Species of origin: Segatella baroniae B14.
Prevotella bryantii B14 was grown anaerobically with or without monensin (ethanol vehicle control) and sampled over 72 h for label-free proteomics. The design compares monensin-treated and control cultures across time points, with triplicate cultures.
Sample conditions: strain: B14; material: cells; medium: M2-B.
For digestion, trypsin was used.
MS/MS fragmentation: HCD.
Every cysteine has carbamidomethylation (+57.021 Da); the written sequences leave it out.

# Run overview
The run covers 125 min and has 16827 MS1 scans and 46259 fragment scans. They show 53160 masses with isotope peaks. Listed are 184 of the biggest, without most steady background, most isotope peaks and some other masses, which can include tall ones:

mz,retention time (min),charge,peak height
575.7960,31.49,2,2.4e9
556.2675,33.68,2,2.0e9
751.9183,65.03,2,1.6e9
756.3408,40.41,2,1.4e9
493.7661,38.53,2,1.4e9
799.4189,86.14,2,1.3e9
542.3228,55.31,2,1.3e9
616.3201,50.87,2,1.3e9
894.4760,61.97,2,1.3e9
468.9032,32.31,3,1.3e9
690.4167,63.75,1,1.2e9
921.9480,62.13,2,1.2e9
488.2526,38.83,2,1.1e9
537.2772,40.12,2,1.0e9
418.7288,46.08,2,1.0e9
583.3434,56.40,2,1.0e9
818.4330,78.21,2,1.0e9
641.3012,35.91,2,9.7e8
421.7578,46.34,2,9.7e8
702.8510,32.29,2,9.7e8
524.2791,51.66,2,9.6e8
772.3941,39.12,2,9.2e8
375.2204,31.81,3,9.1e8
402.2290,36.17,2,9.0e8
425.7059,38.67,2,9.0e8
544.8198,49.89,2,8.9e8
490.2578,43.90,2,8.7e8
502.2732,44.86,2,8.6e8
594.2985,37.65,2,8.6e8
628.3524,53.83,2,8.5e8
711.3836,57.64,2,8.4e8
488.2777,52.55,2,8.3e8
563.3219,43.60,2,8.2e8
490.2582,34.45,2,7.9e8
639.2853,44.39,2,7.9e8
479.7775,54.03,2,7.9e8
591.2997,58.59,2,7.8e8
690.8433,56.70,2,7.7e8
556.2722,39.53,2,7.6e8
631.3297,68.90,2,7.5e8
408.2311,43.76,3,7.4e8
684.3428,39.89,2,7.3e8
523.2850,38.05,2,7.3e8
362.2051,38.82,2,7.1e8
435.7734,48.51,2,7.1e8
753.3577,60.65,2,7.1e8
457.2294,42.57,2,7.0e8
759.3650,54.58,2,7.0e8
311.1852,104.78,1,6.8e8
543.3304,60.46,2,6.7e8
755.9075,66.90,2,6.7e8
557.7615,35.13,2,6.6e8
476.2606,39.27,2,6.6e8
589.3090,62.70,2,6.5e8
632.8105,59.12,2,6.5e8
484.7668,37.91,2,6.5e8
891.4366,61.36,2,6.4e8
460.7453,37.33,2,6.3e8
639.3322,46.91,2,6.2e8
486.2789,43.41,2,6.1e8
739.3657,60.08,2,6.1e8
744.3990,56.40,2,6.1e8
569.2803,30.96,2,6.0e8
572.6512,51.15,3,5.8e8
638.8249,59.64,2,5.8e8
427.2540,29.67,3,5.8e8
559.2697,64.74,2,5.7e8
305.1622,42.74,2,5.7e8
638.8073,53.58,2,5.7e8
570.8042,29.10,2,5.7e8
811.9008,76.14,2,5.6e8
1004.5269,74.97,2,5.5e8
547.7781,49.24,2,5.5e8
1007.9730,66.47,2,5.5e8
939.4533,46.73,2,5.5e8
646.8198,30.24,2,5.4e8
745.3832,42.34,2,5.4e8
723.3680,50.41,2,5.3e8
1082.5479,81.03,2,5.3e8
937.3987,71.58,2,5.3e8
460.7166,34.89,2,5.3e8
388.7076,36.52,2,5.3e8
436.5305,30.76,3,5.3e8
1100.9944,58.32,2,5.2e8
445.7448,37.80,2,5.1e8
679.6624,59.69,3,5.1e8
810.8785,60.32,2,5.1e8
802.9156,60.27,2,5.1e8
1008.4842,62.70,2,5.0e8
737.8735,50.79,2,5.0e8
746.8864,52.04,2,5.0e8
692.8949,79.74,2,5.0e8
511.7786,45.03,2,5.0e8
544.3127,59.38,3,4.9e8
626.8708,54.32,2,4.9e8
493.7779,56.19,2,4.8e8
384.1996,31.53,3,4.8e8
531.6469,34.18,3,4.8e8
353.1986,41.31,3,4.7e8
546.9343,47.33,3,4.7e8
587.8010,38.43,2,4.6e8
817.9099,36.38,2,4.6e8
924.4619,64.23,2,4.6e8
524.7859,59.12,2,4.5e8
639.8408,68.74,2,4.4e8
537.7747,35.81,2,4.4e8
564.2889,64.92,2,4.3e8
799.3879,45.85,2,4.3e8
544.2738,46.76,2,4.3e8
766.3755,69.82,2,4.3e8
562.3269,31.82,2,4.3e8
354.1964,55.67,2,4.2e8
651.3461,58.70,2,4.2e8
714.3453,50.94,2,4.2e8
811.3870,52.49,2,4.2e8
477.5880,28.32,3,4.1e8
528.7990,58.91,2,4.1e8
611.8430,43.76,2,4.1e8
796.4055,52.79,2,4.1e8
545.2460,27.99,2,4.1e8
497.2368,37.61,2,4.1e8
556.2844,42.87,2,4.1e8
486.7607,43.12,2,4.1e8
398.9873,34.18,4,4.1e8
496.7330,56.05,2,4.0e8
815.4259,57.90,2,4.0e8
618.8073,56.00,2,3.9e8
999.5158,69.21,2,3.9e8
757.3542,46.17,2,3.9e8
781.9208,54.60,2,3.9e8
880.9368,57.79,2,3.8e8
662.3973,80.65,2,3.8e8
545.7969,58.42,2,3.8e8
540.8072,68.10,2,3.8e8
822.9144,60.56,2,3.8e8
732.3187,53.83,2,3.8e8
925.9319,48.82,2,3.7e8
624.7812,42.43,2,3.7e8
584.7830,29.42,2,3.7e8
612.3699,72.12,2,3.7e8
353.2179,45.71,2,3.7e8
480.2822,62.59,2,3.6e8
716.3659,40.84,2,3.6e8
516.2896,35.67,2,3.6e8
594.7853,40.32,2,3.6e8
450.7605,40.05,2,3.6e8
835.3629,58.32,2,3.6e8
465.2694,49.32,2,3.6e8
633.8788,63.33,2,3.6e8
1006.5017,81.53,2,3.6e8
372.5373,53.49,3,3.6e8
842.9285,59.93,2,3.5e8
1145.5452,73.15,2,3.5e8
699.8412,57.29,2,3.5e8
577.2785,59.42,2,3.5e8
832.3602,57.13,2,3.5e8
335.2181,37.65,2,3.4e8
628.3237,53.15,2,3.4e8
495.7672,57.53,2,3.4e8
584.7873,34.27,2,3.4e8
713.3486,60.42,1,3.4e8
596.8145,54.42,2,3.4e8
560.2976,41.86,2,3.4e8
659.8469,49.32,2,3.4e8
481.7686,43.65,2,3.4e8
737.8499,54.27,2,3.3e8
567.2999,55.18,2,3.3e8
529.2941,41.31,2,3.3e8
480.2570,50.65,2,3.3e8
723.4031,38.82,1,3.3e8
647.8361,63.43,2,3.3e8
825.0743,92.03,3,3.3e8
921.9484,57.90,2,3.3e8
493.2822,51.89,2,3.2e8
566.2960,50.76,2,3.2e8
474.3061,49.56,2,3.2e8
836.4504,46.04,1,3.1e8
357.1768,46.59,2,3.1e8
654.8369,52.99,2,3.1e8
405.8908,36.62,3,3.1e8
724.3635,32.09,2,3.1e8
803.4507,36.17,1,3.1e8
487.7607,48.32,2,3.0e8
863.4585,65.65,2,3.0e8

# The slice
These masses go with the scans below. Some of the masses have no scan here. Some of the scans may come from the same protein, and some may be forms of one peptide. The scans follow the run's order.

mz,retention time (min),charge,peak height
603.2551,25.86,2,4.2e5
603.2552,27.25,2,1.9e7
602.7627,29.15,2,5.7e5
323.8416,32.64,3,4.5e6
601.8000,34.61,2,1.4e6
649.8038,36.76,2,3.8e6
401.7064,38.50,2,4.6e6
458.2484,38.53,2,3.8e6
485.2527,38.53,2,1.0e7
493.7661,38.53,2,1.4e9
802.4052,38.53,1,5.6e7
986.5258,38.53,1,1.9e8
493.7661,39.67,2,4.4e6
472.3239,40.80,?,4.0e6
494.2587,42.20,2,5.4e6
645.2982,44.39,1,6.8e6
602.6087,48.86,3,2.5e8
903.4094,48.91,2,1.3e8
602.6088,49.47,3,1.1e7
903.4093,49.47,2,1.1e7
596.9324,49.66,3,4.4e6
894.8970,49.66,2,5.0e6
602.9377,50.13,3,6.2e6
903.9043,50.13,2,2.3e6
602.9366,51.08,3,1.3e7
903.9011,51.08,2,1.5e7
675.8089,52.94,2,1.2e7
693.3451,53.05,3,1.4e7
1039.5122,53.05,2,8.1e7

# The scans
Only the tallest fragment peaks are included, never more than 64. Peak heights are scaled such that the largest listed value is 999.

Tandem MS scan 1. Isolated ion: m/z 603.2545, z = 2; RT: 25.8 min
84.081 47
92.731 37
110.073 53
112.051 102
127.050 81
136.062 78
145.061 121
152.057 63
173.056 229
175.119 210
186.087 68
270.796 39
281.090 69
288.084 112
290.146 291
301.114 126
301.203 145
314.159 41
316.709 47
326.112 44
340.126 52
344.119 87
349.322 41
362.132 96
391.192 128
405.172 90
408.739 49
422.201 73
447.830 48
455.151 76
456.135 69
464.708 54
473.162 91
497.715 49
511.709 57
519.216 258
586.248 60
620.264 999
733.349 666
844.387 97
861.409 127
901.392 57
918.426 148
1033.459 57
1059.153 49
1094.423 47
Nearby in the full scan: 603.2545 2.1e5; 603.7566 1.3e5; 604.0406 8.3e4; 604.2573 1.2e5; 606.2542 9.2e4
Interpretation: N(+0.98)GDGQITNDDR [98%]
Source protein: Outer membrane protein (PBR_0332, D8DXY3, Segatella baroniae)
What each peak is: 145.061 -> a2; 173.056 -> b2; 175.119 -> y1; 186.087 -> internal GQ; 288.084 -> b3; 290.146 -> y2; 301.114 -> internal DGQ; 405.172 -> y3; 422.201 -> y7-18^2; 455.151 -> b5-18; 456.135 -> b5-17; 473.162 -> b5; 519.216 -> y4; 586.248 -> b6; 620.264 -> y5; 733.349 -> y6; 844.387 -> y7-17; 861.409 -> y7; 901.392 -> y8-17; 918.426 -> y8; 1033.459 -> y9

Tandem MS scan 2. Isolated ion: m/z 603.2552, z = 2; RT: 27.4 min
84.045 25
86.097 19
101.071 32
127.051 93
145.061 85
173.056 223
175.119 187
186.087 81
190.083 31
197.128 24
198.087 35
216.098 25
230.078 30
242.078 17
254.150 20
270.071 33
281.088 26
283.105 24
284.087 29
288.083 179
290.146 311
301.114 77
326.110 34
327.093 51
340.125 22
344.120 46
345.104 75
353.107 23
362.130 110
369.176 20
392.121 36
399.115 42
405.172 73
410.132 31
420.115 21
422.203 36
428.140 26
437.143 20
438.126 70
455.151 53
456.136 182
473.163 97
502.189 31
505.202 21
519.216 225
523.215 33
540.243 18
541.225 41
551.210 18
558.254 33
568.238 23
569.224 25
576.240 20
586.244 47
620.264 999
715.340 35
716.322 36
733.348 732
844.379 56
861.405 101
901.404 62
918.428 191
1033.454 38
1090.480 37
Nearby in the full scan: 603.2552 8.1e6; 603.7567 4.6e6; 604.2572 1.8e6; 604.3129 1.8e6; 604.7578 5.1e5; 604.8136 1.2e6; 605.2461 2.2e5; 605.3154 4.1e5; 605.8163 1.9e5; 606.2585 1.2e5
The same precursor as scan 1, but 2 min later. The peaks in common include scan 1's y2, y3, y4, y5, y6, y7, y8 and y9.
Interpretation: N(+0.98)GDGQITNDDR [99%]
Source protein: Outer membrane protein (PBR_0332, D8DXY3, Segatella baroniae)
What each peak is: 84.045 -> Q-17 immonium; 86.097 -> L/I immonium; 101.071 -> Q immonium; 145.061 -> a2; 173.056 -> b2; 175.119 -> y1; 186.087 -> internal GQ; 198.087 -> internal TN-18; 216.098 -> internal TN; 230.078 -> internal ND; 270.071 -> b3-18; 288.083 -> b3; 290.146 -> y2; 301.114 -> internal DGQ; 327.093 -> b4-18; 345.104 -> b4; 405.172 -> y3; 422.203 -> y7-18^2; 455.151 -> b5-18; 456.136 -> b5-17; 473.163 -> b5; 502.189 -> y4-17; 519.216 -> y4; 558.254 -> a6; 568.238 -> b6-18; 569.224 -> b6-17; 586.244 -> b6; 620.264 -> y5; 715.340 -> y6-18; 716.322 -> y6-17; 733.348 -> y6; 844.379 -> y7-17; 861.405 -> y7; 901.404 -> y8-17; 918.428 -> y8; 1033.454 -> y9; 1090.480 -> y10

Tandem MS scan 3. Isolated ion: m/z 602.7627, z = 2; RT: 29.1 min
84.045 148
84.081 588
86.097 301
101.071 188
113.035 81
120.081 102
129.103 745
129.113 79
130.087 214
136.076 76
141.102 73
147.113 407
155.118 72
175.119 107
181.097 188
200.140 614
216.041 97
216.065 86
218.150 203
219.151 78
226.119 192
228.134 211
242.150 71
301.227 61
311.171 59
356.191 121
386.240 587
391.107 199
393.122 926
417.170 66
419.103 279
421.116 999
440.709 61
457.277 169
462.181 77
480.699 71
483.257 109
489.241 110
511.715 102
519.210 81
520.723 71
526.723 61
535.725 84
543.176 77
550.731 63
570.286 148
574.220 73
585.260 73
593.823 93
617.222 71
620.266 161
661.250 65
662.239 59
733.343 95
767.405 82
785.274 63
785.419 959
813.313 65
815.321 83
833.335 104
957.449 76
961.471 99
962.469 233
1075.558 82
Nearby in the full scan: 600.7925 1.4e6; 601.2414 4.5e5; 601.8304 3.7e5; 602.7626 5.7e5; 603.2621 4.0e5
Relative to scan 1, the neutral mass is about 0.98 Da lighter. Shared peaks include scan 1's y1, y4, y5 and y6. Shifted by that mass: scan 1's b6 to 585.260.
Interpretation: NGDGQITNDDR [60%]
Source protein: Outer membrane protein (PBR_0332, D8DXY3, Segatella baroniae), if the peptide is right
What each peak is: 84.045 -> Q-17 immonium; 86.097 -> L/I immonium; 101.071 -> Q immonium; 129.113 -> R immonium; 175.119 -> y1; 519.210 -> y4; 585.260 -> b6; 620.266 -> y5; 733.343 -> y6

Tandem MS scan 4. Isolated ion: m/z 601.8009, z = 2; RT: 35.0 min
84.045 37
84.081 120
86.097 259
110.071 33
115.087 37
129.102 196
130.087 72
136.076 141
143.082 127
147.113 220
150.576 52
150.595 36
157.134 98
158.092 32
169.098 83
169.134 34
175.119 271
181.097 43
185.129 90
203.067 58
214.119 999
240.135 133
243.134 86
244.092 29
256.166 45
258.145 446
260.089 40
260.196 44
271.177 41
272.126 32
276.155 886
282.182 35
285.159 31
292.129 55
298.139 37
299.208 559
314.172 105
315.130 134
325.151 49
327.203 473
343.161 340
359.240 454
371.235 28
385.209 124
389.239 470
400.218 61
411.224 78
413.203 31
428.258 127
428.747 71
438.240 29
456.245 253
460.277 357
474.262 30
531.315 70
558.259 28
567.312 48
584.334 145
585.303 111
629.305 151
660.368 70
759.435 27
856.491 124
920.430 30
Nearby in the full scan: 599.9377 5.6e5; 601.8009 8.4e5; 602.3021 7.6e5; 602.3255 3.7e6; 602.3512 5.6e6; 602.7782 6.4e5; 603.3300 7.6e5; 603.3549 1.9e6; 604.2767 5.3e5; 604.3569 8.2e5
Interpretation: SDGSPVANTNIK [90%]
Source protein: Outer membrane protein (PBR_0332, D8DXY3, Segatella baroniae)
What each peak is: 84.081 -> K-17 immonium; 86.097 -> L/I immonium; 129.102 -> y1-18; 130.087 -> y1-17; 147.113 -> y1; 203.067 -> b2; 260.089 -> b3; 260.196 -> y2; 428.747 -> y8^2; 660.368 -> y6; 759.435 -> y7; 856.491 -> y8

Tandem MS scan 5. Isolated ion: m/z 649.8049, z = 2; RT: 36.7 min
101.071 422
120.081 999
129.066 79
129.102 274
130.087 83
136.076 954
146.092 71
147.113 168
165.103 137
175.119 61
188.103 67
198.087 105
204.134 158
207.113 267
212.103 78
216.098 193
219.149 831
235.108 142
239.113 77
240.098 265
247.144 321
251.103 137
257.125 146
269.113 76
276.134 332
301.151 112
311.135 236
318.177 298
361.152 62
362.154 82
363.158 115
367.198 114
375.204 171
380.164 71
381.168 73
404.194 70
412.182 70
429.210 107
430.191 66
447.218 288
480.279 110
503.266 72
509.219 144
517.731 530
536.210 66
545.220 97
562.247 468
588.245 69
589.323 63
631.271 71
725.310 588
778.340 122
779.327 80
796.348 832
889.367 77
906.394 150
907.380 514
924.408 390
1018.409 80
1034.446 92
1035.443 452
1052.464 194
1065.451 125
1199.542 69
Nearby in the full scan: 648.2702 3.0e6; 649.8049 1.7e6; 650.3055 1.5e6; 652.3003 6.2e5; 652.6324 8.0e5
Interpretation: VFQQAYDENGK [99%]
Source protein: Outer membrane protein (PBR_0332, D8DXY3, Segatella baroniae)
What each peak is: 101.071 -> Q immonium; 120.081 -> F immonium; 129.102 -> y1-18; 130.087 -> y1-17; 136.076 -> Y immonium; 147.113 -> y1; 204.134 -> y2; 207.113 -> internal AY-28; 219.149 -> a2; 235.108 -> internal AY; 247.144 -> b2; 257.125 -> internal QQ; 276.134 -> internal FQ; 301.151 -> y3-17; 318.177 -> y3; 363.158 -> y6^2; 375.204 -> b3; 404.194 -> internal FQQ; 429.210 -> y4-18; 430.191 -> y4-17; 447.218 -> y4; 503.266 -> b4; 517.731 -> y9-18^2; 545.220 -> y5-17; 562.247 -> y5; 725.310 -> y6; 778.340 -> y7-18; 779.327 -> y7-17; 796.348 -> y7; 906.394 -> y8-18; 907.380 -> y8-17; 924.408 -> y8; 1034.446 -> y9-18; 1035.443 -> y9-17; 1052.464 -> y9; 1199.542 -> y10

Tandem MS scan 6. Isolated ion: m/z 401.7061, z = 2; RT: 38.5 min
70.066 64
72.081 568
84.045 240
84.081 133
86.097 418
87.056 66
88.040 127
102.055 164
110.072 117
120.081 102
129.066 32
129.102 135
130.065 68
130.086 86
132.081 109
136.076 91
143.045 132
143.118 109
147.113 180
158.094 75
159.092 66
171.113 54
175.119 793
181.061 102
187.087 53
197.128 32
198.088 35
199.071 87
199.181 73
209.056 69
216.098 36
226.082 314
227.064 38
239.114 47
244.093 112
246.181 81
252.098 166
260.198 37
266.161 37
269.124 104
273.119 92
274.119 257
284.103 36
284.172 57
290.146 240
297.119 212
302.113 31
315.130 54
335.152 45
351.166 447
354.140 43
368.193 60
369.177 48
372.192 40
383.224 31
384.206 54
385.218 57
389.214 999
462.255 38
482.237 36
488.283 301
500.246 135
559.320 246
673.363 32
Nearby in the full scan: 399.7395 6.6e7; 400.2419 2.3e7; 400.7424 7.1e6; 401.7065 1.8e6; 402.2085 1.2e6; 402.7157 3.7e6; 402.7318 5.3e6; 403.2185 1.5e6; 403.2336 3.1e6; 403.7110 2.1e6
Interpretation: ENAVVDR [99%]
Source protein: Outer membrane protein (PBR_0332, D8DXY3, Segatella baroniae)
What each peak is: 72.081 -> V immonium; 84.045 -> E-18 immonium; 87.056 -> N immonium; 88.040 -> D immonium; 102.055 -> a1; 143.118 -> internal AV-28; 158.094 -> y1-17; 171.113 -> internal AV; 175.119 -> y1; 216.098 -> a2; 226.082 -> b2-18; 227.064 -> b2-17; 244.093 -> b2; 273.119 -> y2-17; 290.146 -> y2; 297.119 -> b3-18; 315.130 -> b3; 389.214 -> y3; 488.283 -> y4; 559.320 -> y5; 673.363 -> y6

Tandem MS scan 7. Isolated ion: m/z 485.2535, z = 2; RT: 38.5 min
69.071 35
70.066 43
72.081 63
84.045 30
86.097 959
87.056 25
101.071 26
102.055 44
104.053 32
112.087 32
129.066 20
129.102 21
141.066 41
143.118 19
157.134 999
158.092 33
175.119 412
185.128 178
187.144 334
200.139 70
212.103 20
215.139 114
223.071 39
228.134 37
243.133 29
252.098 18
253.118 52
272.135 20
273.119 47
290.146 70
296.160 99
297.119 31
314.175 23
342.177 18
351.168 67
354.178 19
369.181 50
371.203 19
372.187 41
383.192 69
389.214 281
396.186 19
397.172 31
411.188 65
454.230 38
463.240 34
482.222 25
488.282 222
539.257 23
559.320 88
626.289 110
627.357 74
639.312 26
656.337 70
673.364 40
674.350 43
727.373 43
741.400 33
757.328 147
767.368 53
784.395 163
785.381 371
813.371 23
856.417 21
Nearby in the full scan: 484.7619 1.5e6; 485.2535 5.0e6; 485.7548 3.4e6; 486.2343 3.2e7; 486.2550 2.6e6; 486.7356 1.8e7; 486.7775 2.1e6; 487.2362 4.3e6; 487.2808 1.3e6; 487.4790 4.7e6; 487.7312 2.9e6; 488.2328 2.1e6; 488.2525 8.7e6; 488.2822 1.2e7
Relative to scan 6, this peptide measures about 167.09 Da heavier. The peaks in common include scan 6's y1, y2, y3, y4 and y5. Moved by the same mass: that scan's b2 to 411.188 (b4 here), b3 to 482.222 (b5 here).
Interpretation: AIEN(-17.03)AVVDR [75%]
Source protein: Outer membrane protein (PBR_0332, D8DXY3, Segatella baroniae), if the peptide is right
What each peak is: 72.081 -> V immonium; 84.045 -> E-18 immonium; 86.097 -> L/I immonium; 102.055 -> E immonium; 112.087 -> R-17 immonium; 157.134 -> a2; 158.092 -> y1-17; 175.119 -> y1; 185.128 -> b2; 215.139 -> internal IE-28; 243.133 -> internal IE; 272.135 -> y2-18; 273.119 -> y2-17; 290.146 -> y2; 296.160 -> b3-18; 371.203 -> y3-18; 372.187 -> y3-17; 383.192 -> a4; 389.214 -> y3; 397.172 -> internal EN(-17.03)AV; 411.188 -> b4; 454.230 -> a5; 482.222 -> b5; 488.282 -> y4; 559.320 -> y5; 639.312 -> y6-17; 656.337 -> y6; 767.368 -> y7-18; 785.381 -> y7

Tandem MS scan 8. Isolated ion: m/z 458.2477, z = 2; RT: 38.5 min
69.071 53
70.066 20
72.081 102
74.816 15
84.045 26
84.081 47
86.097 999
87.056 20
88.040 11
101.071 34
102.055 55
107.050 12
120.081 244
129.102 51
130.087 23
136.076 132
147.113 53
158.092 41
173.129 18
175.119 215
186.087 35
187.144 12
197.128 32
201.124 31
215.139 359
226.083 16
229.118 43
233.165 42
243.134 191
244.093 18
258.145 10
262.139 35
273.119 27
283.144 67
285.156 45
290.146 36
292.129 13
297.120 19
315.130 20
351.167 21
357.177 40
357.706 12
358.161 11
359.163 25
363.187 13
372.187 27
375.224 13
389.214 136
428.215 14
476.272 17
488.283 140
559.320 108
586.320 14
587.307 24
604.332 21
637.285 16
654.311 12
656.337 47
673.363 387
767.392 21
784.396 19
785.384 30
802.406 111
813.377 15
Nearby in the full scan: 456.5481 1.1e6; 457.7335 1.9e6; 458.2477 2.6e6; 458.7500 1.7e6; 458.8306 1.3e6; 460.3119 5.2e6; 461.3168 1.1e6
Relative to scan 6, the neutral mass is about 113.08 Da heavier. Shared peaks include that scan's y1, y2, y3, y4, y5 and y6. Shifted by that mass: scan 6's b2 to 357.177 (b3 here), b3 to 428.215 (b4 here).
Interpretation: IENAVVDR [99%]
Source protein: Outer membrane protein (PBR_0332, D8DXY3, Segatella baroniae)
What each peak is: 72.081 -> V immonium; 84.045 -> E-18 immonium; 86.097 -> L/I immonium; 87.056 -> N immonium; 88.040 -> D immonium; 102.055 -> E immonium; 158.092 -> y1-17; 175.119 -> y1; 186.087 -> internal NA; 215.139 -> a2; 226.083 -> internal EN-18; 243.134 -> b2; 244.093 -> internal EN; 273.119 -> y2-17; 285.156 -> internal NAV; 290.146 -> y2; 297.120 -> internal ENA-18; 315.130 -> internal ENA; 357.177 -> b3; 372.187 -> y3-17; 389.214 -> y3; 428.215 -> b4; 488.283 -> y4; 559.320 -> y5; 656.337 -> y6-17; 673.363 -> y6; 784.396 -> y7-18; 785.384 -> y7-17; 802.406 -> y7

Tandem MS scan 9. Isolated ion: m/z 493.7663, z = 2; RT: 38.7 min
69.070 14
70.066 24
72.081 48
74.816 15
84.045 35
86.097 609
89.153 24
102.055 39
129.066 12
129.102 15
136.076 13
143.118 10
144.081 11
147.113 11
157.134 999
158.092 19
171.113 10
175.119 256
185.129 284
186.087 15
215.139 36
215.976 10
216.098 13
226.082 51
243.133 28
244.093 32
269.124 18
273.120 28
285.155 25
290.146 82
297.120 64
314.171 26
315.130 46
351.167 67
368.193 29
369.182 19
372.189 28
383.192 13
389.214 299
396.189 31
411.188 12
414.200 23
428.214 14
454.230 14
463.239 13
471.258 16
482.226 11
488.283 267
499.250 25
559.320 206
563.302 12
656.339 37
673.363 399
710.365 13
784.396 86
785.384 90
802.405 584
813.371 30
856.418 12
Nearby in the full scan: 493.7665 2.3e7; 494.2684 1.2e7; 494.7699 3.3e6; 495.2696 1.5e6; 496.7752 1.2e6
Against scan 8, this peptide measures about 71.04 Da heavier. The two peak together, so the shorter may have broken off the longer in the ion source. Recurring here: scan 8's y1, y2, y3, y4, y5, y6 and y7. Shifted by that mass: scan 8's b2 to 314.171 (b3 here), b3 to 428.214 (b4 here), b4 to 499.250 (b5 here).
Interpretation: AIENAVVDR [99%]
Source protein: Outer membrane protein (PBR_0332, D8DXY3, Segatella baroniae)
What each peak is: 72.081 -> V immonium; 84.045 -> E-18 immonium; 86.097 -> L/I immonium; 102.055 -> E immonium; 143.118 -> internal AV-28; 157.134 -> a2; 158.092 -> y1-17; 171.113 -> internal AV; 175.119 -> y1; 185.129 -> b2; 186.087 -> internal NA; 215.139 -> internal IE-28; 216.098 -> internal EN-28; 226.082 -> internal EN-18; 243.133 -> internal IE; 244.093 -> internal EN; 273.120 -> y2-17; 285.155 -> internal NAV; 290.146 -> y2; 297.120 -> internal ENA-18; 314.171 -> b3; 315.130 -> internal ENA; 372.189 -> y3-17; 389.214 -> y3; 411.188 -> b4-17; 414.200 -> internal ENAV; 428.214 -> b4; 471.258 -> y4-17; 482.226 -> b5-17; 488.283 -> y4; 499.250 -> b5; 559.320 -> y5; 656.339 -> y6-17; 673.363 -> y6; 784.396 -> y7-18; 785.384 -> y7-17; 802.405 -> y7

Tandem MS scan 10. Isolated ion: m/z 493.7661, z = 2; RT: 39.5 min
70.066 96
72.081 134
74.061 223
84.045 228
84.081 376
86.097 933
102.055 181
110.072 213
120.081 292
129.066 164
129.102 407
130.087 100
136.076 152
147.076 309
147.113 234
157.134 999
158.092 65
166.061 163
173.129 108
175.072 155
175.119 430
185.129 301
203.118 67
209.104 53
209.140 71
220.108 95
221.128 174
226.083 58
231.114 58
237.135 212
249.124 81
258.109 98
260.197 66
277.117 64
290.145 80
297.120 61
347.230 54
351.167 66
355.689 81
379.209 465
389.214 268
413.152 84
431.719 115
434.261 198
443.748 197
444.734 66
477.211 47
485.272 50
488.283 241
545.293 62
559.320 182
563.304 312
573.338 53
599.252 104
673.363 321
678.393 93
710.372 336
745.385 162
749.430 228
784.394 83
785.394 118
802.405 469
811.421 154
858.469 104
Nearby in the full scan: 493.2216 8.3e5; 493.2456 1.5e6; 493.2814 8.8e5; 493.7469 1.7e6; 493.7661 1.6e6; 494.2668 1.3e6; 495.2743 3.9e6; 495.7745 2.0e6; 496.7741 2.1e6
The same precursor as scan 9. The peaks in common include that scan's b2, y1, y2, y3, y4, y5, y6 and y7.
Interpretation: AIENAVVDR [99%]
Source protein: Outer membrane protein (PBR_0332, D8DXY3, Segatella baroniae)
What each peak is: 72.081 -> V immonium; 84.045 -> E-18 immonium; 86.097 -> L/I immonium; 102.055 -> E immonium; 157.134 -> a2; 158.092 -> y1-17; 175.119 -> y1; 185.129 -> b2; 290.145 -> y2; 389.214 -> y3; 488.283 -> y4; 559.320 -> y5; 673.363 -> y6; 784.394 -> y7-18; 802.405 -> y7
Probably co-isolated: SSTFESSIK (2+, m/z 493.25): 147.113 -> y1; 175.072 -> b2; 260.197 -> y2; 347.230 -> y3; 434.261 -> y4; 563.304 -> y5; 710.372 -> y6; 811.421 -> y7

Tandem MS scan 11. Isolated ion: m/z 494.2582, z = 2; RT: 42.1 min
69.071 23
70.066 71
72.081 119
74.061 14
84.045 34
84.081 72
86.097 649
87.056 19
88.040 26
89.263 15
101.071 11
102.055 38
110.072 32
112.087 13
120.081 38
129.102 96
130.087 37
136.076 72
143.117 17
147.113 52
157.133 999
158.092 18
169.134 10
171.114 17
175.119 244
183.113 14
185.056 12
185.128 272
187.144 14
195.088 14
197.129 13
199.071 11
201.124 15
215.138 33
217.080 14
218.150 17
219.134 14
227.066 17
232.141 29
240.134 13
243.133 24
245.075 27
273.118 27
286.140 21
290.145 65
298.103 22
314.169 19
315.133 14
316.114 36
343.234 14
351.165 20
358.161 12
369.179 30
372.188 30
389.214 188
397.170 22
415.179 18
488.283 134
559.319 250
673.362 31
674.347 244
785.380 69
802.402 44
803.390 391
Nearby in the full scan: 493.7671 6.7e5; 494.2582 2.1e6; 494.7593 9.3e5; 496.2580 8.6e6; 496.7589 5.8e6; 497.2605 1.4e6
Compared with scan 9, this peptide measures about 0.98 Da heavier. The peaks in common include scan 9's b2, b3, y1, y2, y3, y4 and y5. Shifted by that mass: scan 9's y6 to 674.347, y7 to 803.390.
Interpretation: AIEN(+0.98)AVVDR [99%]
Source protein: Outer membrane protein (PBR_0332, D8DXY3, Segatella baroniae)
What each peak is: 72.081 -> V immonium; 84.045 -> E-18 immonium; 86.097 -> L/I immonium; 88.040 -> D immonium; 102.055 -> E immonium; 112.087 -> R-17 immonium; 143.117 -> internal AV-28; 157.133 -> a2; 158.092 -> y1-17; 171.114 -> internal AV; 175.119 -> y1; 185.128 -> b2; 215.138 -> internal IE-28; 217.080 -> internal EN(+0.98)-28; 227.066 -> internal EN(+0.98)-18; 243.133 -> internal IE; 245.075 -> internal EN(+0.98); 273.118 -> y2-17; 286.140 -> internal N(+0.98)AV; 290.145 -> y2; 298.103 -> internal EN(+0.98)A-18; 314.169 -> b3; 316.114 -> internal EN(+0.98)A; 358.161 -> internal IEN(+0.98); 372.188 -> y3-17; 389.214 -> y3; 415.179 -> internal EN(+0.98)AV; 488.283 -> y4; 559.319 -> y5; 674.347 -> y6; 785.380 -> y7-18; 803.390 -> y7

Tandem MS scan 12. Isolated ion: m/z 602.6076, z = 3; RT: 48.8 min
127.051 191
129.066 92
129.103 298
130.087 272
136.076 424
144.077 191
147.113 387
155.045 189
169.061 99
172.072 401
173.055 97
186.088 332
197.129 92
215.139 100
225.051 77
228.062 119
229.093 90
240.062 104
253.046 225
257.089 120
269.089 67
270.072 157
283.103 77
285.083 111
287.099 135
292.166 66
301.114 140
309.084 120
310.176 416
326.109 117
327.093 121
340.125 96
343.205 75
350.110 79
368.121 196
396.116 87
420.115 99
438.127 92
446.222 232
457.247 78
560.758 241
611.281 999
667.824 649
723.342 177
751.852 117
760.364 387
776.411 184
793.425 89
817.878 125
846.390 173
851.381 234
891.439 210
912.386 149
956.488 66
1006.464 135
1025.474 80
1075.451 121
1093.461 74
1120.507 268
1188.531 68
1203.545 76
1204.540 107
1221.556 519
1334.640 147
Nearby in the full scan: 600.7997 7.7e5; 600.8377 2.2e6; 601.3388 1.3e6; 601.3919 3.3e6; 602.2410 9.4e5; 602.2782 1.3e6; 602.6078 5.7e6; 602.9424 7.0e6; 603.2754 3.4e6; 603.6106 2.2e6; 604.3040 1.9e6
Interpretation: NGDGQITNDDRYFYK [99%]
Source protein: Outer membrane protein (PBR_0332, D8DXY3, Segatella baroniae)
What each peak is: 129.103 -> y1-18; 130.087 -> y1-17; 136.076 -> Y immonium; 144.077 -> a2; 147.113 -> y1; 155.045 -> b2-17; 172.072 -> b2; 173.055 -> internal GD; 186.088 -> internal GQ; 197.129 -> internal IT-18; 215.139 -> internal IT; 269.089 -> b3-18; 270.072 -> b3-17; 287.099 -> b3; 292.166 -> y2-18; 301.114 -> internal DGQ; 310.176 -> y2; 326.109 -> b4-18; 327.093 -> b4-17; 446.222 -> y6^2; 457.247 -> y3; 560.758 -> y8^2; 611.281 -> y9^2; 667.824 -> y10^2; 723.342 -> y11-17^2; 751.852 -> y12-17^2; 760.364 -> y12^2; 776.411 -> y5; 817.878 -> y13^2; 846.390 -> y14^2; 891.439 -> y6; 1006.464 -> y7; 1120.507 -> y8; 1203.545 -> y9-18; 1204.540 -> y9-17; 1221.556 -> y9; 1334.640 -> y10

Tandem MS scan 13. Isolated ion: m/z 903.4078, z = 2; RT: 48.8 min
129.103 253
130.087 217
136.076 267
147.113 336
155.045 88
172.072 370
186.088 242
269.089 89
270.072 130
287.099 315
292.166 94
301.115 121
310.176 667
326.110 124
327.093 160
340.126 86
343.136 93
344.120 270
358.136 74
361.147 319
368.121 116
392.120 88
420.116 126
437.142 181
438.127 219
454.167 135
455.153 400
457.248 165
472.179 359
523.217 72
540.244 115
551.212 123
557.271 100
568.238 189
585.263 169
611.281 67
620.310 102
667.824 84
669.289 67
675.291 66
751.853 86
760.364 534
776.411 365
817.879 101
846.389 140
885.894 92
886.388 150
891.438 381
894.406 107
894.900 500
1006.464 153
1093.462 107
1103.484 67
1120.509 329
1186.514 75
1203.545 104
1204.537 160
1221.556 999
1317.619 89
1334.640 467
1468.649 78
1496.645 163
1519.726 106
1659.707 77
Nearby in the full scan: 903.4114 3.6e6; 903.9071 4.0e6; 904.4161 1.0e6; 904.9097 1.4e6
The same neutral mass as scan 12, at another charge and at about the same time. Recurring here: scan 12's y8, y9, y9^2, y10, y10^2, y12^2, y13^2 and y14^2.
Interpretation: NGDGQITNDDRYFYK [99%]
Source protein: Outer membrane protein (PBR_0332, D8DXY3, Segatella baroniae)
What each peak is: 129.103 -> y1-18; 130.087 -> y1-17; 136.076 -> Y immonium; 147.113 -> y1; 155.045 -> b2-17; 172.072 -> b2; 186.088 -> internal GQ; 269.089 -> b3-18; 270.072 -> b3-17; 287.099 -> b3; 292.166 -> y2-18; 301.115 -> internal DGQ; 310.176 -> y2; 326.110 -> b4-18; 327.093 -> b4-17; 344.120 -> b4; 358.136 -> internal GDGQ; 454.167 -> b5-18; 455.153 -> b5-17; 457.248 -> y3; 472.179 -> b5; 557.271 -> a6; 568.238 -> b6-17; 585.263 -> b6; 611.281 -> y9^2; 620.310 -> y4; 667.824 -> y10^2; 669.289 -> b7-17; 675.291 -> b12^2; 751.853 -> y12-17^2; 760.364 -> y12^2; 776.411 -> y5; 817.879 -> y13^2; 846.389 -> y14^2; 891.438 -> y6; 894.406 -> precursor-18^2; 894.900 -> precursor-17^2; 1006.464 -> y7; 1103.484 -> y8-17; 1120.509 -> y8; 1186.514 -> b11; 1203.545 -> y9-18; 1204.537 -> y9-17; 1221.556 -> y9; 1317.619 -> y10-17; 1334.640 -> y10; 1468.649 -> a13; 1496.645 -> b13; 1519.726 -> y12; 1659.707 -> b14

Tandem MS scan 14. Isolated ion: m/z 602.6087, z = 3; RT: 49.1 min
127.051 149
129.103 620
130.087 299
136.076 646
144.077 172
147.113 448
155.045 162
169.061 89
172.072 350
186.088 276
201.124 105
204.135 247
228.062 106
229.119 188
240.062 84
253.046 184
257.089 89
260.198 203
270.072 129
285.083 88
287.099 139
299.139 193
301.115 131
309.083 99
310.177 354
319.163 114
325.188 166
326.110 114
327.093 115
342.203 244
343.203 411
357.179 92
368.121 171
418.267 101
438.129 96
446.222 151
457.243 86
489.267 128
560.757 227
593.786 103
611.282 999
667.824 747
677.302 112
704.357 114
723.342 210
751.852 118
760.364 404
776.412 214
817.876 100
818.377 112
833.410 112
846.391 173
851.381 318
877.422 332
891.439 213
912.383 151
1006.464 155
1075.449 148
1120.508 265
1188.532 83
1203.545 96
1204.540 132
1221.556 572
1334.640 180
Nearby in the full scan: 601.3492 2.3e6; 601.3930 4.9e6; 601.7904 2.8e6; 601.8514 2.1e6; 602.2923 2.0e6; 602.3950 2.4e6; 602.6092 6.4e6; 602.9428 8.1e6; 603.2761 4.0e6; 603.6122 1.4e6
Same neutral mass as scan 13, at another charge and at about the same time. Recurring here: scan 13's y8, y9, y9^2, y10, y10^2, y12^2, y13^2 and y14^2.
Interpretation: NGDGQITNDDRYFYK [99%]
Source protein: Outer membrane protein (PBR_0332, D8DXY3, Segatella baroniae)
What each peak is: 129.103 -> y1-18; 130.087 -> y1-17; 136.076 -> Y immonium; 144.077 -> a2; 147.113 -> y1; 155.045 -> b2-17; 172.072 -> b2; 186.088 -> internal GQ; 270.072 -> b3-17; 287.099 -> b3; 301.115 -> internal DGQ; 310.177 -> y2; 326.110 -> b4-18; 327.093 -> b4-17; 446.222 -> y6^2; 457.243 -> y3; 560.757 -> y8^2; 611.282 -> y9^2; 667.824 -> y10^2; 723.342 -> y11-17^2; 751.852 -> y12-17^2; 760.364 -> y12^2; 776.412 -> y5; 817.876 -> y13^2; 818.377 -> y13^2+i; 846.391 -> y14^2; 891.439 -> y6; 1006.464 -> y7; 1120.508 -> y8; 1203.545 -> y9-18; 1204.540 -> y9-17; 1221.556 -> y9; 1334.640 -> y10

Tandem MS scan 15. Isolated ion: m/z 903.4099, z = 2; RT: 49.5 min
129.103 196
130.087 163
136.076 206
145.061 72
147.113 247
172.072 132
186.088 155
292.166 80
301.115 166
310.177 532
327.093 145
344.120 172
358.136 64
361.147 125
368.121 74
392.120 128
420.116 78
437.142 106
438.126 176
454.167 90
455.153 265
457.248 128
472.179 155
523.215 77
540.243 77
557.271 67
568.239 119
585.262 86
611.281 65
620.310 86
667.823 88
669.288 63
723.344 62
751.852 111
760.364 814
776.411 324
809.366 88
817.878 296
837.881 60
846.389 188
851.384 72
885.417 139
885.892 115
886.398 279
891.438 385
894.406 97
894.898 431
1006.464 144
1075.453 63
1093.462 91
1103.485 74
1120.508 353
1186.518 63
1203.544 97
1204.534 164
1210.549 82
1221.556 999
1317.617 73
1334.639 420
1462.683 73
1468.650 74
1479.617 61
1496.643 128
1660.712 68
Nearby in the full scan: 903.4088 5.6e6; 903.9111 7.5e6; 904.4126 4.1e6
The same neutral mass as scan 14, in a different charge state and at about the same time. Recurring here: that scan's y8, y9, y9^2, y10, y10^2, y12^2, y13^2 and y14^2.
Interpretation: NGDGQITNDDRYFYK [99%]
Source protein: Outer membrane protein (PBR_0332, D8DXY3, Segatella baroniae)
What each peak is: 129.103 -> y1-18; 130.087 -> y1-17; 136.076 -> Y immonium; 147.113 -> y1; 172.072 -> b2; 186.088 -> internal GQ; 292.166 -> y2-18; 301.115 -> internal DGQ; 310.177 -> y2; 327.093 -> b4-17; 344.120 -> b4; 358.136 -> internal GDGQ; 454.167 -> b5-18; 455.153 -> b5-17; 457.248 -> y3; 472.179 -> b5; 557.271 -> a6; 568.239 -> b6-17; 585.262 -> b6; 611.281 -> y9^2; 620.310 -> y4; 667.823 -> y10^2; 669.288 -> b7-17; 723.344 -> y11-17^2; 751.852 -> y12-17^2; 760.364 -> y12^2; 776.411 -> y5; 809.366 -> y13-17^2; 817.878 -> y13^2; 837.881 -> y14-17^2; 846.389 -> y14^2; 891.438 -> y6; 894.406 -> precursor-18^2; 894.898 -> precursor-17^2; 1006.464 -> y7; 1103.485 -> y8-17; 1120.508 -> y8; 1186.518 -> b11; 1203.544 -> y9-18; 1204.534 -> y9-17; 1221.556 -> y9; 1317.617 -> y10-17; 1334.639 -> y10; 1468.650 -> a13; 1479.617 -> b13-17; 1496.643 -> b13

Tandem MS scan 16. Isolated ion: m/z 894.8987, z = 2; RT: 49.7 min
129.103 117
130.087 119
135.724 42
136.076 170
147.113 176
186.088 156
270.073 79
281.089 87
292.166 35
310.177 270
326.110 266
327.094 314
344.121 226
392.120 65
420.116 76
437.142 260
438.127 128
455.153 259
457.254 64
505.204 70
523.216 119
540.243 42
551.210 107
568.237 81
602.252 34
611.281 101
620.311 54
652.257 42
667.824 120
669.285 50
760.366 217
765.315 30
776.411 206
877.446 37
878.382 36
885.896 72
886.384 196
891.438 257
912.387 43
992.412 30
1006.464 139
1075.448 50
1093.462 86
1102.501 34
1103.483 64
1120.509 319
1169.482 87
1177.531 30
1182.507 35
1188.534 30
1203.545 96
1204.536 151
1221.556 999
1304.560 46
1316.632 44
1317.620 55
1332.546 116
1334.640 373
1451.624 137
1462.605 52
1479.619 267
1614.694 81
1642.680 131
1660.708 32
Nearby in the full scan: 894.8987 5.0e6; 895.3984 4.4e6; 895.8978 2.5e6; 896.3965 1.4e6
Against scan 12, the neutral mass is about 17.02 Da lighter. The peaks in common include scan 12's y6, y7, y8, y9, y9^2, y10, y10^2 and y12^2.
Interpretation: N(-17.03)GDGQITNDDRYFYK [70%]
Source protein: Outer membrane protein (PBR_0332, D8DXY3, Segatella baroniae), if the peptide is right
What each peak is: 129.103 -> y1-18; 130.087 -> y1-17; 136.076 -> Y immonium; 147.113 -> y1; 186.088 -> internal GQ; 270.073 -> b3; 292.166 -> y2-18; 310.177 -> y2; 327.094 -> b4; 437.142 -> b5-18; 438.127 -> b5-17; 455.153 -> b5; 540.243 -> a6; 551.210 -> b6-17; 568.237 -> b6; 611.281 -> y9^2; 620.311 -> y4; 652.257 -> b7-17; 667.824 -> y10^2; 669.285 -> b7; 760.366 -> y12^2; 765.315 -> b8-18; 776.411 -> y5; 885.896 -> precursor-18^2; 886.384 -> precursor-17^2; 891.438 -> y6; 1006.464 -> y7; 1102.501 -> y8-18; 1103.483 -> y8-17; 1120.509 -> y8; 1169.482 -> b11; 1203.545 -> y9-18; 1204.536 -> y9-17; 1221.556 -> y9; 1304.560 -> a12; 1316.632 -> y10-18; 1317.620 -> y10-17; 1332.546 -> b12; 1334.640 -> y10; 1451.624 -> a13; 1479.619 -> b13; 1614.694 -> a14; 1642.680 -> b14

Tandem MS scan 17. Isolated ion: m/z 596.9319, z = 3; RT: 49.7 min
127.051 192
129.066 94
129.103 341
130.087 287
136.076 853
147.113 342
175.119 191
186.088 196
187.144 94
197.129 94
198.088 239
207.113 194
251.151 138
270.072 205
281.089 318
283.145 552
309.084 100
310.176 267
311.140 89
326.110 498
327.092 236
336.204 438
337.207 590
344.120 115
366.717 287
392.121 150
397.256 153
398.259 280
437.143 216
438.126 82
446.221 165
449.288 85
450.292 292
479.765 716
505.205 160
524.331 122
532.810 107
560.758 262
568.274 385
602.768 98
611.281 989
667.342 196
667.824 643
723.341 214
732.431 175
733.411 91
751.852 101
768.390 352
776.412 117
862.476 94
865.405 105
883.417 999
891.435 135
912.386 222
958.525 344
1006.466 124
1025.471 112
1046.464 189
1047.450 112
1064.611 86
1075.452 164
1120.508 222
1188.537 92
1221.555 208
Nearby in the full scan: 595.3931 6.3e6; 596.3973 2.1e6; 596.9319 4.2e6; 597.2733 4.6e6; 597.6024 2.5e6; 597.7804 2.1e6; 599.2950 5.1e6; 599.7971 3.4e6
Compared with scan 12, the neutral mass is about 17.03 Da lighter. Shared peaks include that scan's y6, y6^2, y7, y8, y8^2, y9, y9^2 and y10^2. Shifted by that mass, divided by the ion's charge: scan 12's y12^2 to 751.852.
Interpretation: NGDGQ(-17.03)ITNDDRYFYK [75%]
Source protein: Outer membrane protein (PBR_0332, D8DXY3, Segatella baroniae), if the peptide is right
What each peak is: 129.103 -> y1-18; 130.087 -> y1-17; 136.076 -> Y immonium; 147.113 -> y1; 270.072 -> b3-17; 310.176 -> y2; 326.110 -> b4-18; 327.092 -> b4-17; 344.120 -> b4; 437.143 -> b5-18; 438.126 -> b5-17; 446.221 -> y6^2; 560.758 -> y8^2; 602.768 -> y9-17^2; 611.281 -> y9^2; 667.824 -> y10^2; 723.341 -> y11^2; 751.852 -> y12^2; 776.412 -> y5; 891.435 -> y6; 1006.466 -> y7; 1120.508 -> y8; 1221.555 -> y9

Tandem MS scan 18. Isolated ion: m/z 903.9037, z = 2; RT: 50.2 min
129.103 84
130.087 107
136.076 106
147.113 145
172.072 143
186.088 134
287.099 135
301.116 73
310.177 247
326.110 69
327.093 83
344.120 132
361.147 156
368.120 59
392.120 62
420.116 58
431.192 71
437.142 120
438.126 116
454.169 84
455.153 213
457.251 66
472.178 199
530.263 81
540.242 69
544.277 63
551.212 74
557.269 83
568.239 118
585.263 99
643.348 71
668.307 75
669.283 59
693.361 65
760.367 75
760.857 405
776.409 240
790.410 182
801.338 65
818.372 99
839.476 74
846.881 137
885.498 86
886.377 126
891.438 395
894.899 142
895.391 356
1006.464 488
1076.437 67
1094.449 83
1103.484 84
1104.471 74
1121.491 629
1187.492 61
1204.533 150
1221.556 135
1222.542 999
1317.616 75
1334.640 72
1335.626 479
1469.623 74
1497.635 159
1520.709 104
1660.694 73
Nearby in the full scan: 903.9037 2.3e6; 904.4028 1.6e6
Compared with scan 15, this peptide measures about 0.99 Da heavier. Recurring here: that scan's b4, b5, b6, y1, y2, y5, y6 and y7. Shifted by that mass: scan 15's b11 to 1187.492, b13 to 1497.635, y8 to 1121.491, y9 to 1222.542, y10 to 1335.626.
Interpretation: NGDGQITN(+0.98)DDRYFYK [99%]
Source protein: Outer membrane protein (PBR_0332, D8DXY3, Segatella baroniae)
What each peak is: 129.103 -> y1-18; 130.087 -> y1-17; 136.076 -> Y immonium; 147.113 -> y1; 172.072 -> b2; 186.088 -> internal GQ; 287.099 -> b3; 301.116 -> internal DGQ; 310.177 -> y2; 326.110 -> b4-18; 327.093 -> b4-17; 344.120 -> b4; 454.169 -> b5-18; 455.153 -> b5-17; 472.178 -> b5; 557.269 -> a6; 568.239 -> b6-17; 585.263 -> b6; 669.283 -> b7-17; 760.857 -> y12^2; 776.409 -> y5; 801.338 -> b8; 818.372 -> y13^2; 846.881 -> y14^2; 891.438 -> y6; 894.899 -> precursor-18^2; 895.391 -> precursor-17^2; 1006.464 -> y7; 1103.484 -> y8-18; 1104.471 -> y8-17; 1121.491 -> y8; 1187.492 -> b11; 1204.533 -> y9-18; 1222.542 -> y9; 1317.616 -> y10-18; 1335.626 -> y10; 1469.623 -> a13; 1497.635 -> b13; 1520.709 -> y12; 1660.694 -> b14

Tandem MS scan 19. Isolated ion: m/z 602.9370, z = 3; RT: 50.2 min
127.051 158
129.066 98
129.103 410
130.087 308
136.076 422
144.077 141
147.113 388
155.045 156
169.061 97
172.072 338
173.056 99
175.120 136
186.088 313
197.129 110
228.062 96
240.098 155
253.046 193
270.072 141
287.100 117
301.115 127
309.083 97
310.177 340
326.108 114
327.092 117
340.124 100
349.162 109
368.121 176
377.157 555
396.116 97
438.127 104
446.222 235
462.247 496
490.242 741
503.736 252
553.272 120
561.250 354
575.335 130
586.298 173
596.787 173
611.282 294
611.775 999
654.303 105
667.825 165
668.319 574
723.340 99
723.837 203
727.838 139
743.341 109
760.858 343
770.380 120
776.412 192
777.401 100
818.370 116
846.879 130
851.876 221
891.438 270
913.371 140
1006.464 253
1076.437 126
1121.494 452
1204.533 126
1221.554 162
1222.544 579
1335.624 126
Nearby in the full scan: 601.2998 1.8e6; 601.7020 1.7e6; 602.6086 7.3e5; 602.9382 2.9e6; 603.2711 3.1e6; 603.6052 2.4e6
Same neutral mass as scan 18, at another charge and at about the same time. Recurring here: scan 18's y6, y7, y8, y9, y10, y12^2, y13^2 and y14^2.
Interpretation: NGDGQITN(+0.98)DDRYFYK [99%]
Source protein: Outer membrane protein (PBR_0332, D8DXY3, Segatella baroniae)
What each peak is: 129.103 -> y1-18; 130.087 -> y1-17; 136.076 -> Y immonium; 144.077 -> a2; 147.113 -> y1; 155.045 -> b2-17; 172.072 -> b2; 173.056 -> internal GD; 186.088 -> internal GQ; 270.072 -> b3-17; 287.100 -> b3; 301.115 -> internal DGQ; 310.177 -> y2; 326.108 -> b4-18; 327.092 -> b4-17; 446.222 -> y6^2; 503.736 -> y7^2; 561.250 -> y8^2; 611.775 -> y9^2; 668.319 -> y10^2; 723.340 -> y11-18^2; 723.837 -> y11-17^2; 760.858 -> y12^2; 776.412 -> y5; 818.370 -> y13^2; 846.879 -> y14^2; 891.438 -> y6; 1006.464 -> y7; 1121.494 -> y8; 1204.533 -> y9-18; 1222.544 -> y9; 1335.624 -> y10

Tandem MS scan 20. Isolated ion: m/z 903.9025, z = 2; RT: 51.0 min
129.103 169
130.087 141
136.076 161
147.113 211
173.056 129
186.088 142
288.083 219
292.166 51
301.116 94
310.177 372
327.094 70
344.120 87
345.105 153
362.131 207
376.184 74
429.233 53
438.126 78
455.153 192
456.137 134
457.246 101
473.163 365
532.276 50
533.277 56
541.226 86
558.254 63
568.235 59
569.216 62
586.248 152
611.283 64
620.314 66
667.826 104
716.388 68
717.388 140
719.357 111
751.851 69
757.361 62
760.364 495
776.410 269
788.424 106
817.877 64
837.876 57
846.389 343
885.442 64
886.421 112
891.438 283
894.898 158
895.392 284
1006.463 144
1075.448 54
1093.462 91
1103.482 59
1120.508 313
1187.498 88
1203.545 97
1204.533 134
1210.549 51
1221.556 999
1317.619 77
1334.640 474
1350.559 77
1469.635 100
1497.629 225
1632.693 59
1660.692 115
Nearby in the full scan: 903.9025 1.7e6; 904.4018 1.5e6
The same neutral mass as scan 19, in a different charge state. A modification may sit on another residue here, which would move the fragments between the two sites. The peaks in common include that scan's y1, y2, y5, y6 and y7.
Interpretation: N(+0.98)GDGQITNDDRYFYK [99%]
Source protein: Outer membrane protein (PBR_0332, D8DXY3, Segatella baroniae)
What each peak is: 129.103 -> y1-18; 130.087 -> y1-17; 136.076 -> Y immonium; 147.113 -> y1; 173.056 -> b2; 186.088 -> internal GQ; 288.083 -> b3; 292.166 -> y2-18; 301.116 -> internal DGQ; 310.177 -> y2; 327.094 -> b4-18; 345.105 -> b4; 455.153 -> b5-18; 456.137 -> b5-17; 457.246 -> y3; 473.163 -> b5; 558.254 -> a6; 568.235 -> b6-18; 569.216 -> b6-17; 586.248 -> b6; 611.283 -> y9^2; 620.314 -> y4; 667.826 -> y10^2; 751.851 -> y12-17^2; 760.364 -> y12^2; 776.410 -> y5; 817.877 -> y13^2; 837.876 -> y14-17^2; 846.389 -> y14^2; 891.438 -> y6; 894.898 -> precursor-18^2; 895.392 -> precursor-17^2; 1006.463 -> y7; 1103.482 -> y8-17; 1120.508 -> y8; 1187.498 -> b11; 1203.545 -> y9-18; 1204.533 -> y9-17; 1221.556 -> y9; 1317.619 -> y10-17; 1334.640 -> y10; 1350.559 -> b12; 1469.635 -> a13; 1497.629 -> b13; 1632.693 -> a14; 1660.692 -> b14

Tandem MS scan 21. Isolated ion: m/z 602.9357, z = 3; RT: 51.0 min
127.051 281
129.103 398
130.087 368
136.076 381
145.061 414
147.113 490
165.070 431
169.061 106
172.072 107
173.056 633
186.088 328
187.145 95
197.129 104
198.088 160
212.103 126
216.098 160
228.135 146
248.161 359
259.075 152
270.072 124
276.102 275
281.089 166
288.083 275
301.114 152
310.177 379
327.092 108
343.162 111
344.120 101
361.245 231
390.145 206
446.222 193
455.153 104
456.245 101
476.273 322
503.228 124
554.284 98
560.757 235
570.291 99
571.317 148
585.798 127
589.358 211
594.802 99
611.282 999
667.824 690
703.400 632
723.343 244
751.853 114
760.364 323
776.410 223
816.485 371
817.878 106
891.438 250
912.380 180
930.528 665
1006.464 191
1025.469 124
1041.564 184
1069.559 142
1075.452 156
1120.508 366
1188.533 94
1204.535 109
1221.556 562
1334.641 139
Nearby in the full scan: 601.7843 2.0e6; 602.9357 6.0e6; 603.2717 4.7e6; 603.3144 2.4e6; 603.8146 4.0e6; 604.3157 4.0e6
The same precursor as scan 19. A modification may sit on another residue here, which would move the fragments between the two sites. Shared peaks include scan 19's y1, y2, y5, y6, y6^2 and y7.
Interpretation: N(+0.98)GDGQITNDDRYFYK [95%]
Source protein: Outer membrane protein (PBR_0332, D8DXY3, Segatella baroniae)
What each peak is: 129.103 -> y1-18; 130.087 -> y1-17; 136.076 -> Y immonium; 145.061 -> a2; 147.113 -> y1; 173.056 -> b2; 186.088 -> internal GQ; 198.088 -> internal TN-18; 216.098 -> internal TN; 270.072 -> b3-18; 288.083 -> b3; 301.114 -> internal DGQ; 310.177 -> y2; 327.092 -> b4-18; 446.222 -> y6^2; 455.153 -> b5-18; 560.757 -> y8^2; 611.282 -> y9^2; 667.824 -> y10^2; 723.343 -> y11-17^2; 751.853 -> y12-17^2; 760.364 -> y12^2; 776.410 -> y5; 817.878 -> y13^2; 891.438 -> y6; 1006.464 -> y7; 1120.508 -> y8; 1204.535 -> y9-17; 1221.556 -> y9; 1334.641 -> y10

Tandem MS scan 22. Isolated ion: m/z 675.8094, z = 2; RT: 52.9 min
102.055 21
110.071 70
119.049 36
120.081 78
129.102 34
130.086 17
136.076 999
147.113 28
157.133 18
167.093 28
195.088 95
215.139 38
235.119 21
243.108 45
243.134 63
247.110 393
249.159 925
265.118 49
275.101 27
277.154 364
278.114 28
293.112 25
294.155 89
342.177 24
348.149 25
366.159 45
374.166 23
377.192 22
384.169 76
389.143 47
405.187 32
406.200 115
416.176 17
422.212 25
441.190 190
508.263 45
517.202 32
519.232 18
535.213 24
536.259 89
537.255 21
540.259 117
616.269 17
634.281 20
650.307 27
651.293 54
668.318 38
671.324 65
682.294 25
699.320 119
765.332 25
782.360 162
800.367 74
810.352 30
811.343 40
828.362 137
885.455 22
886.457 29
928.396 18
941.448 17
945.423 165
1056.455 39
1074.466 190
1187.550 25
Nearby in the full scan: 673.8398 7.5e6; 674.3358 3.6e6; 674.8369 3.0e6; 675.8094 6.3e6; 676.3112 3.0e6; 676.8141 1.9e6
Interpretation: YLEYNQVGHPM [99%]
Source protein: Outer membrane protein (PBR_0332, D8DXY3, Segatella baroniae)
What each peak is: 102.055 -> E immonium; 110.071 -> H immonium; 136.076 -> Y immonium; 167.093 -> internal GH-28; 195.088 -> internal GH; 215.139 -> internal LE-28; 235.119 -> internal HP; 243.108 -> internal NQ; 243.134 -> internal LE; 247.110 -> y2; 249.159 -> a2; 265.118 -> internal EY-28; 275.101 -> internal EY-18; 277.154 -> b2; 278.114 -> internal YN; 293.112 -> internal EY; 294.155 -> internal VGH; 342.177 -> internal NQV; 366.159 -> y3-18; 384.169 -> y3; 406.200 -> b3; 422.212 -> internal QVGH; 441.190 -> y4; 535.213 -> internal EYNQ; 540.259 -> y5; 651.293 -> y6-17; 668.318 -> y6; 765.332 -> y7-17; 782.360 -> y7; 928.396 -> y8-17; 945.423 -> y8; 1056.455 -> y9-18; 1074.466 -> y9; 1187.550 -> y10

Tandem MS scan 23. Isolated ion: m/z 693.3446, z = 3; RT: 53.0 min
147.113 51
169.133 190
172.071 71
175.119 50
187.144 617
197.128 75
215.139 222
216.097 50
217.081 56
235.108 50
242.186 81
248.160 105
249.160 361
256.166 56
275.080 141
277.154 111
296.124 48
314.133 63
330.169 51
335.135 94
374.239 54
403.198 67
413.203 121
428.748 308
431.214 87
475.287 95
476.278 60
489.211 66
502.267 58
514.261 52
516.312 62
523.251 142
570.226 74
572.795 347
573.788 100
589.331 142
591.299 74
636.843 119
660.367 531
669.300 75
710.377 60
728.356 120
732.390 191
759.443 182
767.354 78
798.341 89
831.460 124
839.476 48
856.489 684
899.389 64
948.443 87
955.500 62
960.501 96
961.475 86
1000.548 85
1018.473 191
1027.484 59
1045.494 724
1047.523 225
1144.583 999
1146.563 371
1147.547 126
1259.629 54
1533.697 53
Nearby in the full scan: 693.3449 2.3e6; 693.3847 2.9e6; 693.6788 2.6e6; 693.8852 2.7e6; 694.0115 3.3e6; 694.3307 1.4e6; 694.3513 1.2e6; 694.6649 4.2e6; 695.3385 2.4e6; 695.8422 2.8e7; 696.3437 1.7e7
Compared with scan 4, the neutral mass is about 875.42 Da heavier. Shared peaks include that scan's y1, y6, y7, y8 and y8^2.
Interpretation: TITDLSGTSSDGSPVANTNIK [99%]
Source protein: Outer membrane protein (PBR_0332, D8DXY3, Segatella baroniae)
What each peak is: 147.113 -> y1; 187.144 -> a2; 197.128 -> b2-18; 215.139 -> b2; 242.186 -> y2-18; 374.239 -> y3; 413.203 -> b4-18; 428.748 -> y8^2; 431.214 -> b4; 475.287 -> y4; 589.331 -> y5; 660.367 -> y6; 759.443 -> y7; 856.489 -> y8; 1000.548 -> y10

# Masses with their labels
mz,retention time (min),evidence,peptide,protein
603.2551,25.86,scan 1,N(+0.98)GDGQITNDDR,Outer membrane protein (D8DXY3)
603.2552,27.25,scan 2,N(+0.98)GDGQITNDDR,Outer membrane protein (D8DXY3)
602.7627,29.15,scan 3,NGDGQITNDDR (uncertain),"Outer membrane protein (D8DXY3), if the peptide is right"
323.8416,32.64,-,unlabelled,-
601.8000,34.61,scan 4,SDGSPVANTNIK,Outer membrane protein (D8DXY3)
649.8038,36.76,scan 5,VFQQAYDENGK,Outer membrane protein (D8DXY3)
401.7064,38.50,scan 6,ENAVVDR,Outer membrane protein (D8DXY3)
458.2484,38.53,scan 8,IENAVVDR,Outer membrane protein (D8DXY3)
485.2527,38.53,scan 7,AIEN(-17.03)AVVDR (uncertain),"Outer membrane protein (D8DXY3), if the peptide is right"
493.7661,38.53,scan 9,AIENAVVDR,Outer membrane protein (D8DXY3)
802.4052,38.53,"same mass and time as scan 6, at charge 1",ENAVVDR,Outer membrane protein (D8DXY3)
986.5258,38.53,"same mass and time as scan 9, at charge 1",AIENAVVDR,Outer membrane protein (D8DXY3)
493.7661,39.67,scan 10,AIENAVVDR,Outer membrane protein (D8DXY3)
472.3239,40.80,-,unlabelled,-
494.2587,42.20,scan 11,AIEN(+0.98)AVVDR,Outer membrane protein (D8DXY3)
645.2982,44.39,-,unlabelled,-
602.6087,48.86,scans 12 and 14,NGDGQITNDDRYFYK,Outer membrane protein (D8DXY3)
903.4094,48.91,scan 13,NGDGQITNDDRYFYK,Outer membrane protein (D8DXY3)
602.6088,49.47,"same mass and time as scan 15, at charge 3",NGDGQITNDDRYFYK,Outer membrane protein (D8DXY3)
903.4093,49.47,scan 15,NGDGQITNDDRYFYK,Outer membrane protein (D8DXY3)
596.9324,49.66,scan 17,NGDGQ(-17.03)ITNDDRYFYK (uncertain),"Outer membrane protein (D8DXY3), if the peptide is right"
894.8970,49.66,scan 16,N(-17.03)GDGQITNDDRYFYK (uncertain),"Outer membrane protein (D8DXY3), if the peptide is right"
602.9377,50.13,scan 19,NGDGQITN(+0.98)DDRYFYK,Outer membrane protein (D8DXY3)
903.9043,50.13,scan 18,NGDGQITN(+0.98)DDRYFYK,Outer membrane protein (D8DXY3)
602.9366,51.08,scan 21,N(+0.98)GDGQITNDDRYFYK,Outer membrane protein (D8DXY3)
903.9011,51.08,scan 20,N(+0.98)GDGQITNDDRYFYK,Outer membrane protein (D8DXY3)
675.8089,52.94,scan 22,YLEYNQVGHPM,Outer membrane protein (D8DXY3)
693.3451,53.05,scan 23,TITDLSGTSSDGSPVANTNIK,Outer membrane protein (D8DXY3)
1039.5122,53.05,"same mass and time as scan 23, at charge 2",TITDLSGTSSDGSPVANTNIK,Outer membrane protein (D8DXY3)

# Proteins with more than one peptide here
- Scans 1, 2, 4, 5, 6, 8, 9, 10, 11, 12, 13, 14, 15, 18, 19, 20, 21, 22 and 23: 9 peptides of Outer membrane protein (PBR_0332, D8DXY3, Segatella baroniae). These scans cover residues 797-817, 823-833 and 838-872 of its 1030 residues. Scans 3, 7, 16 and 17 may belong here too.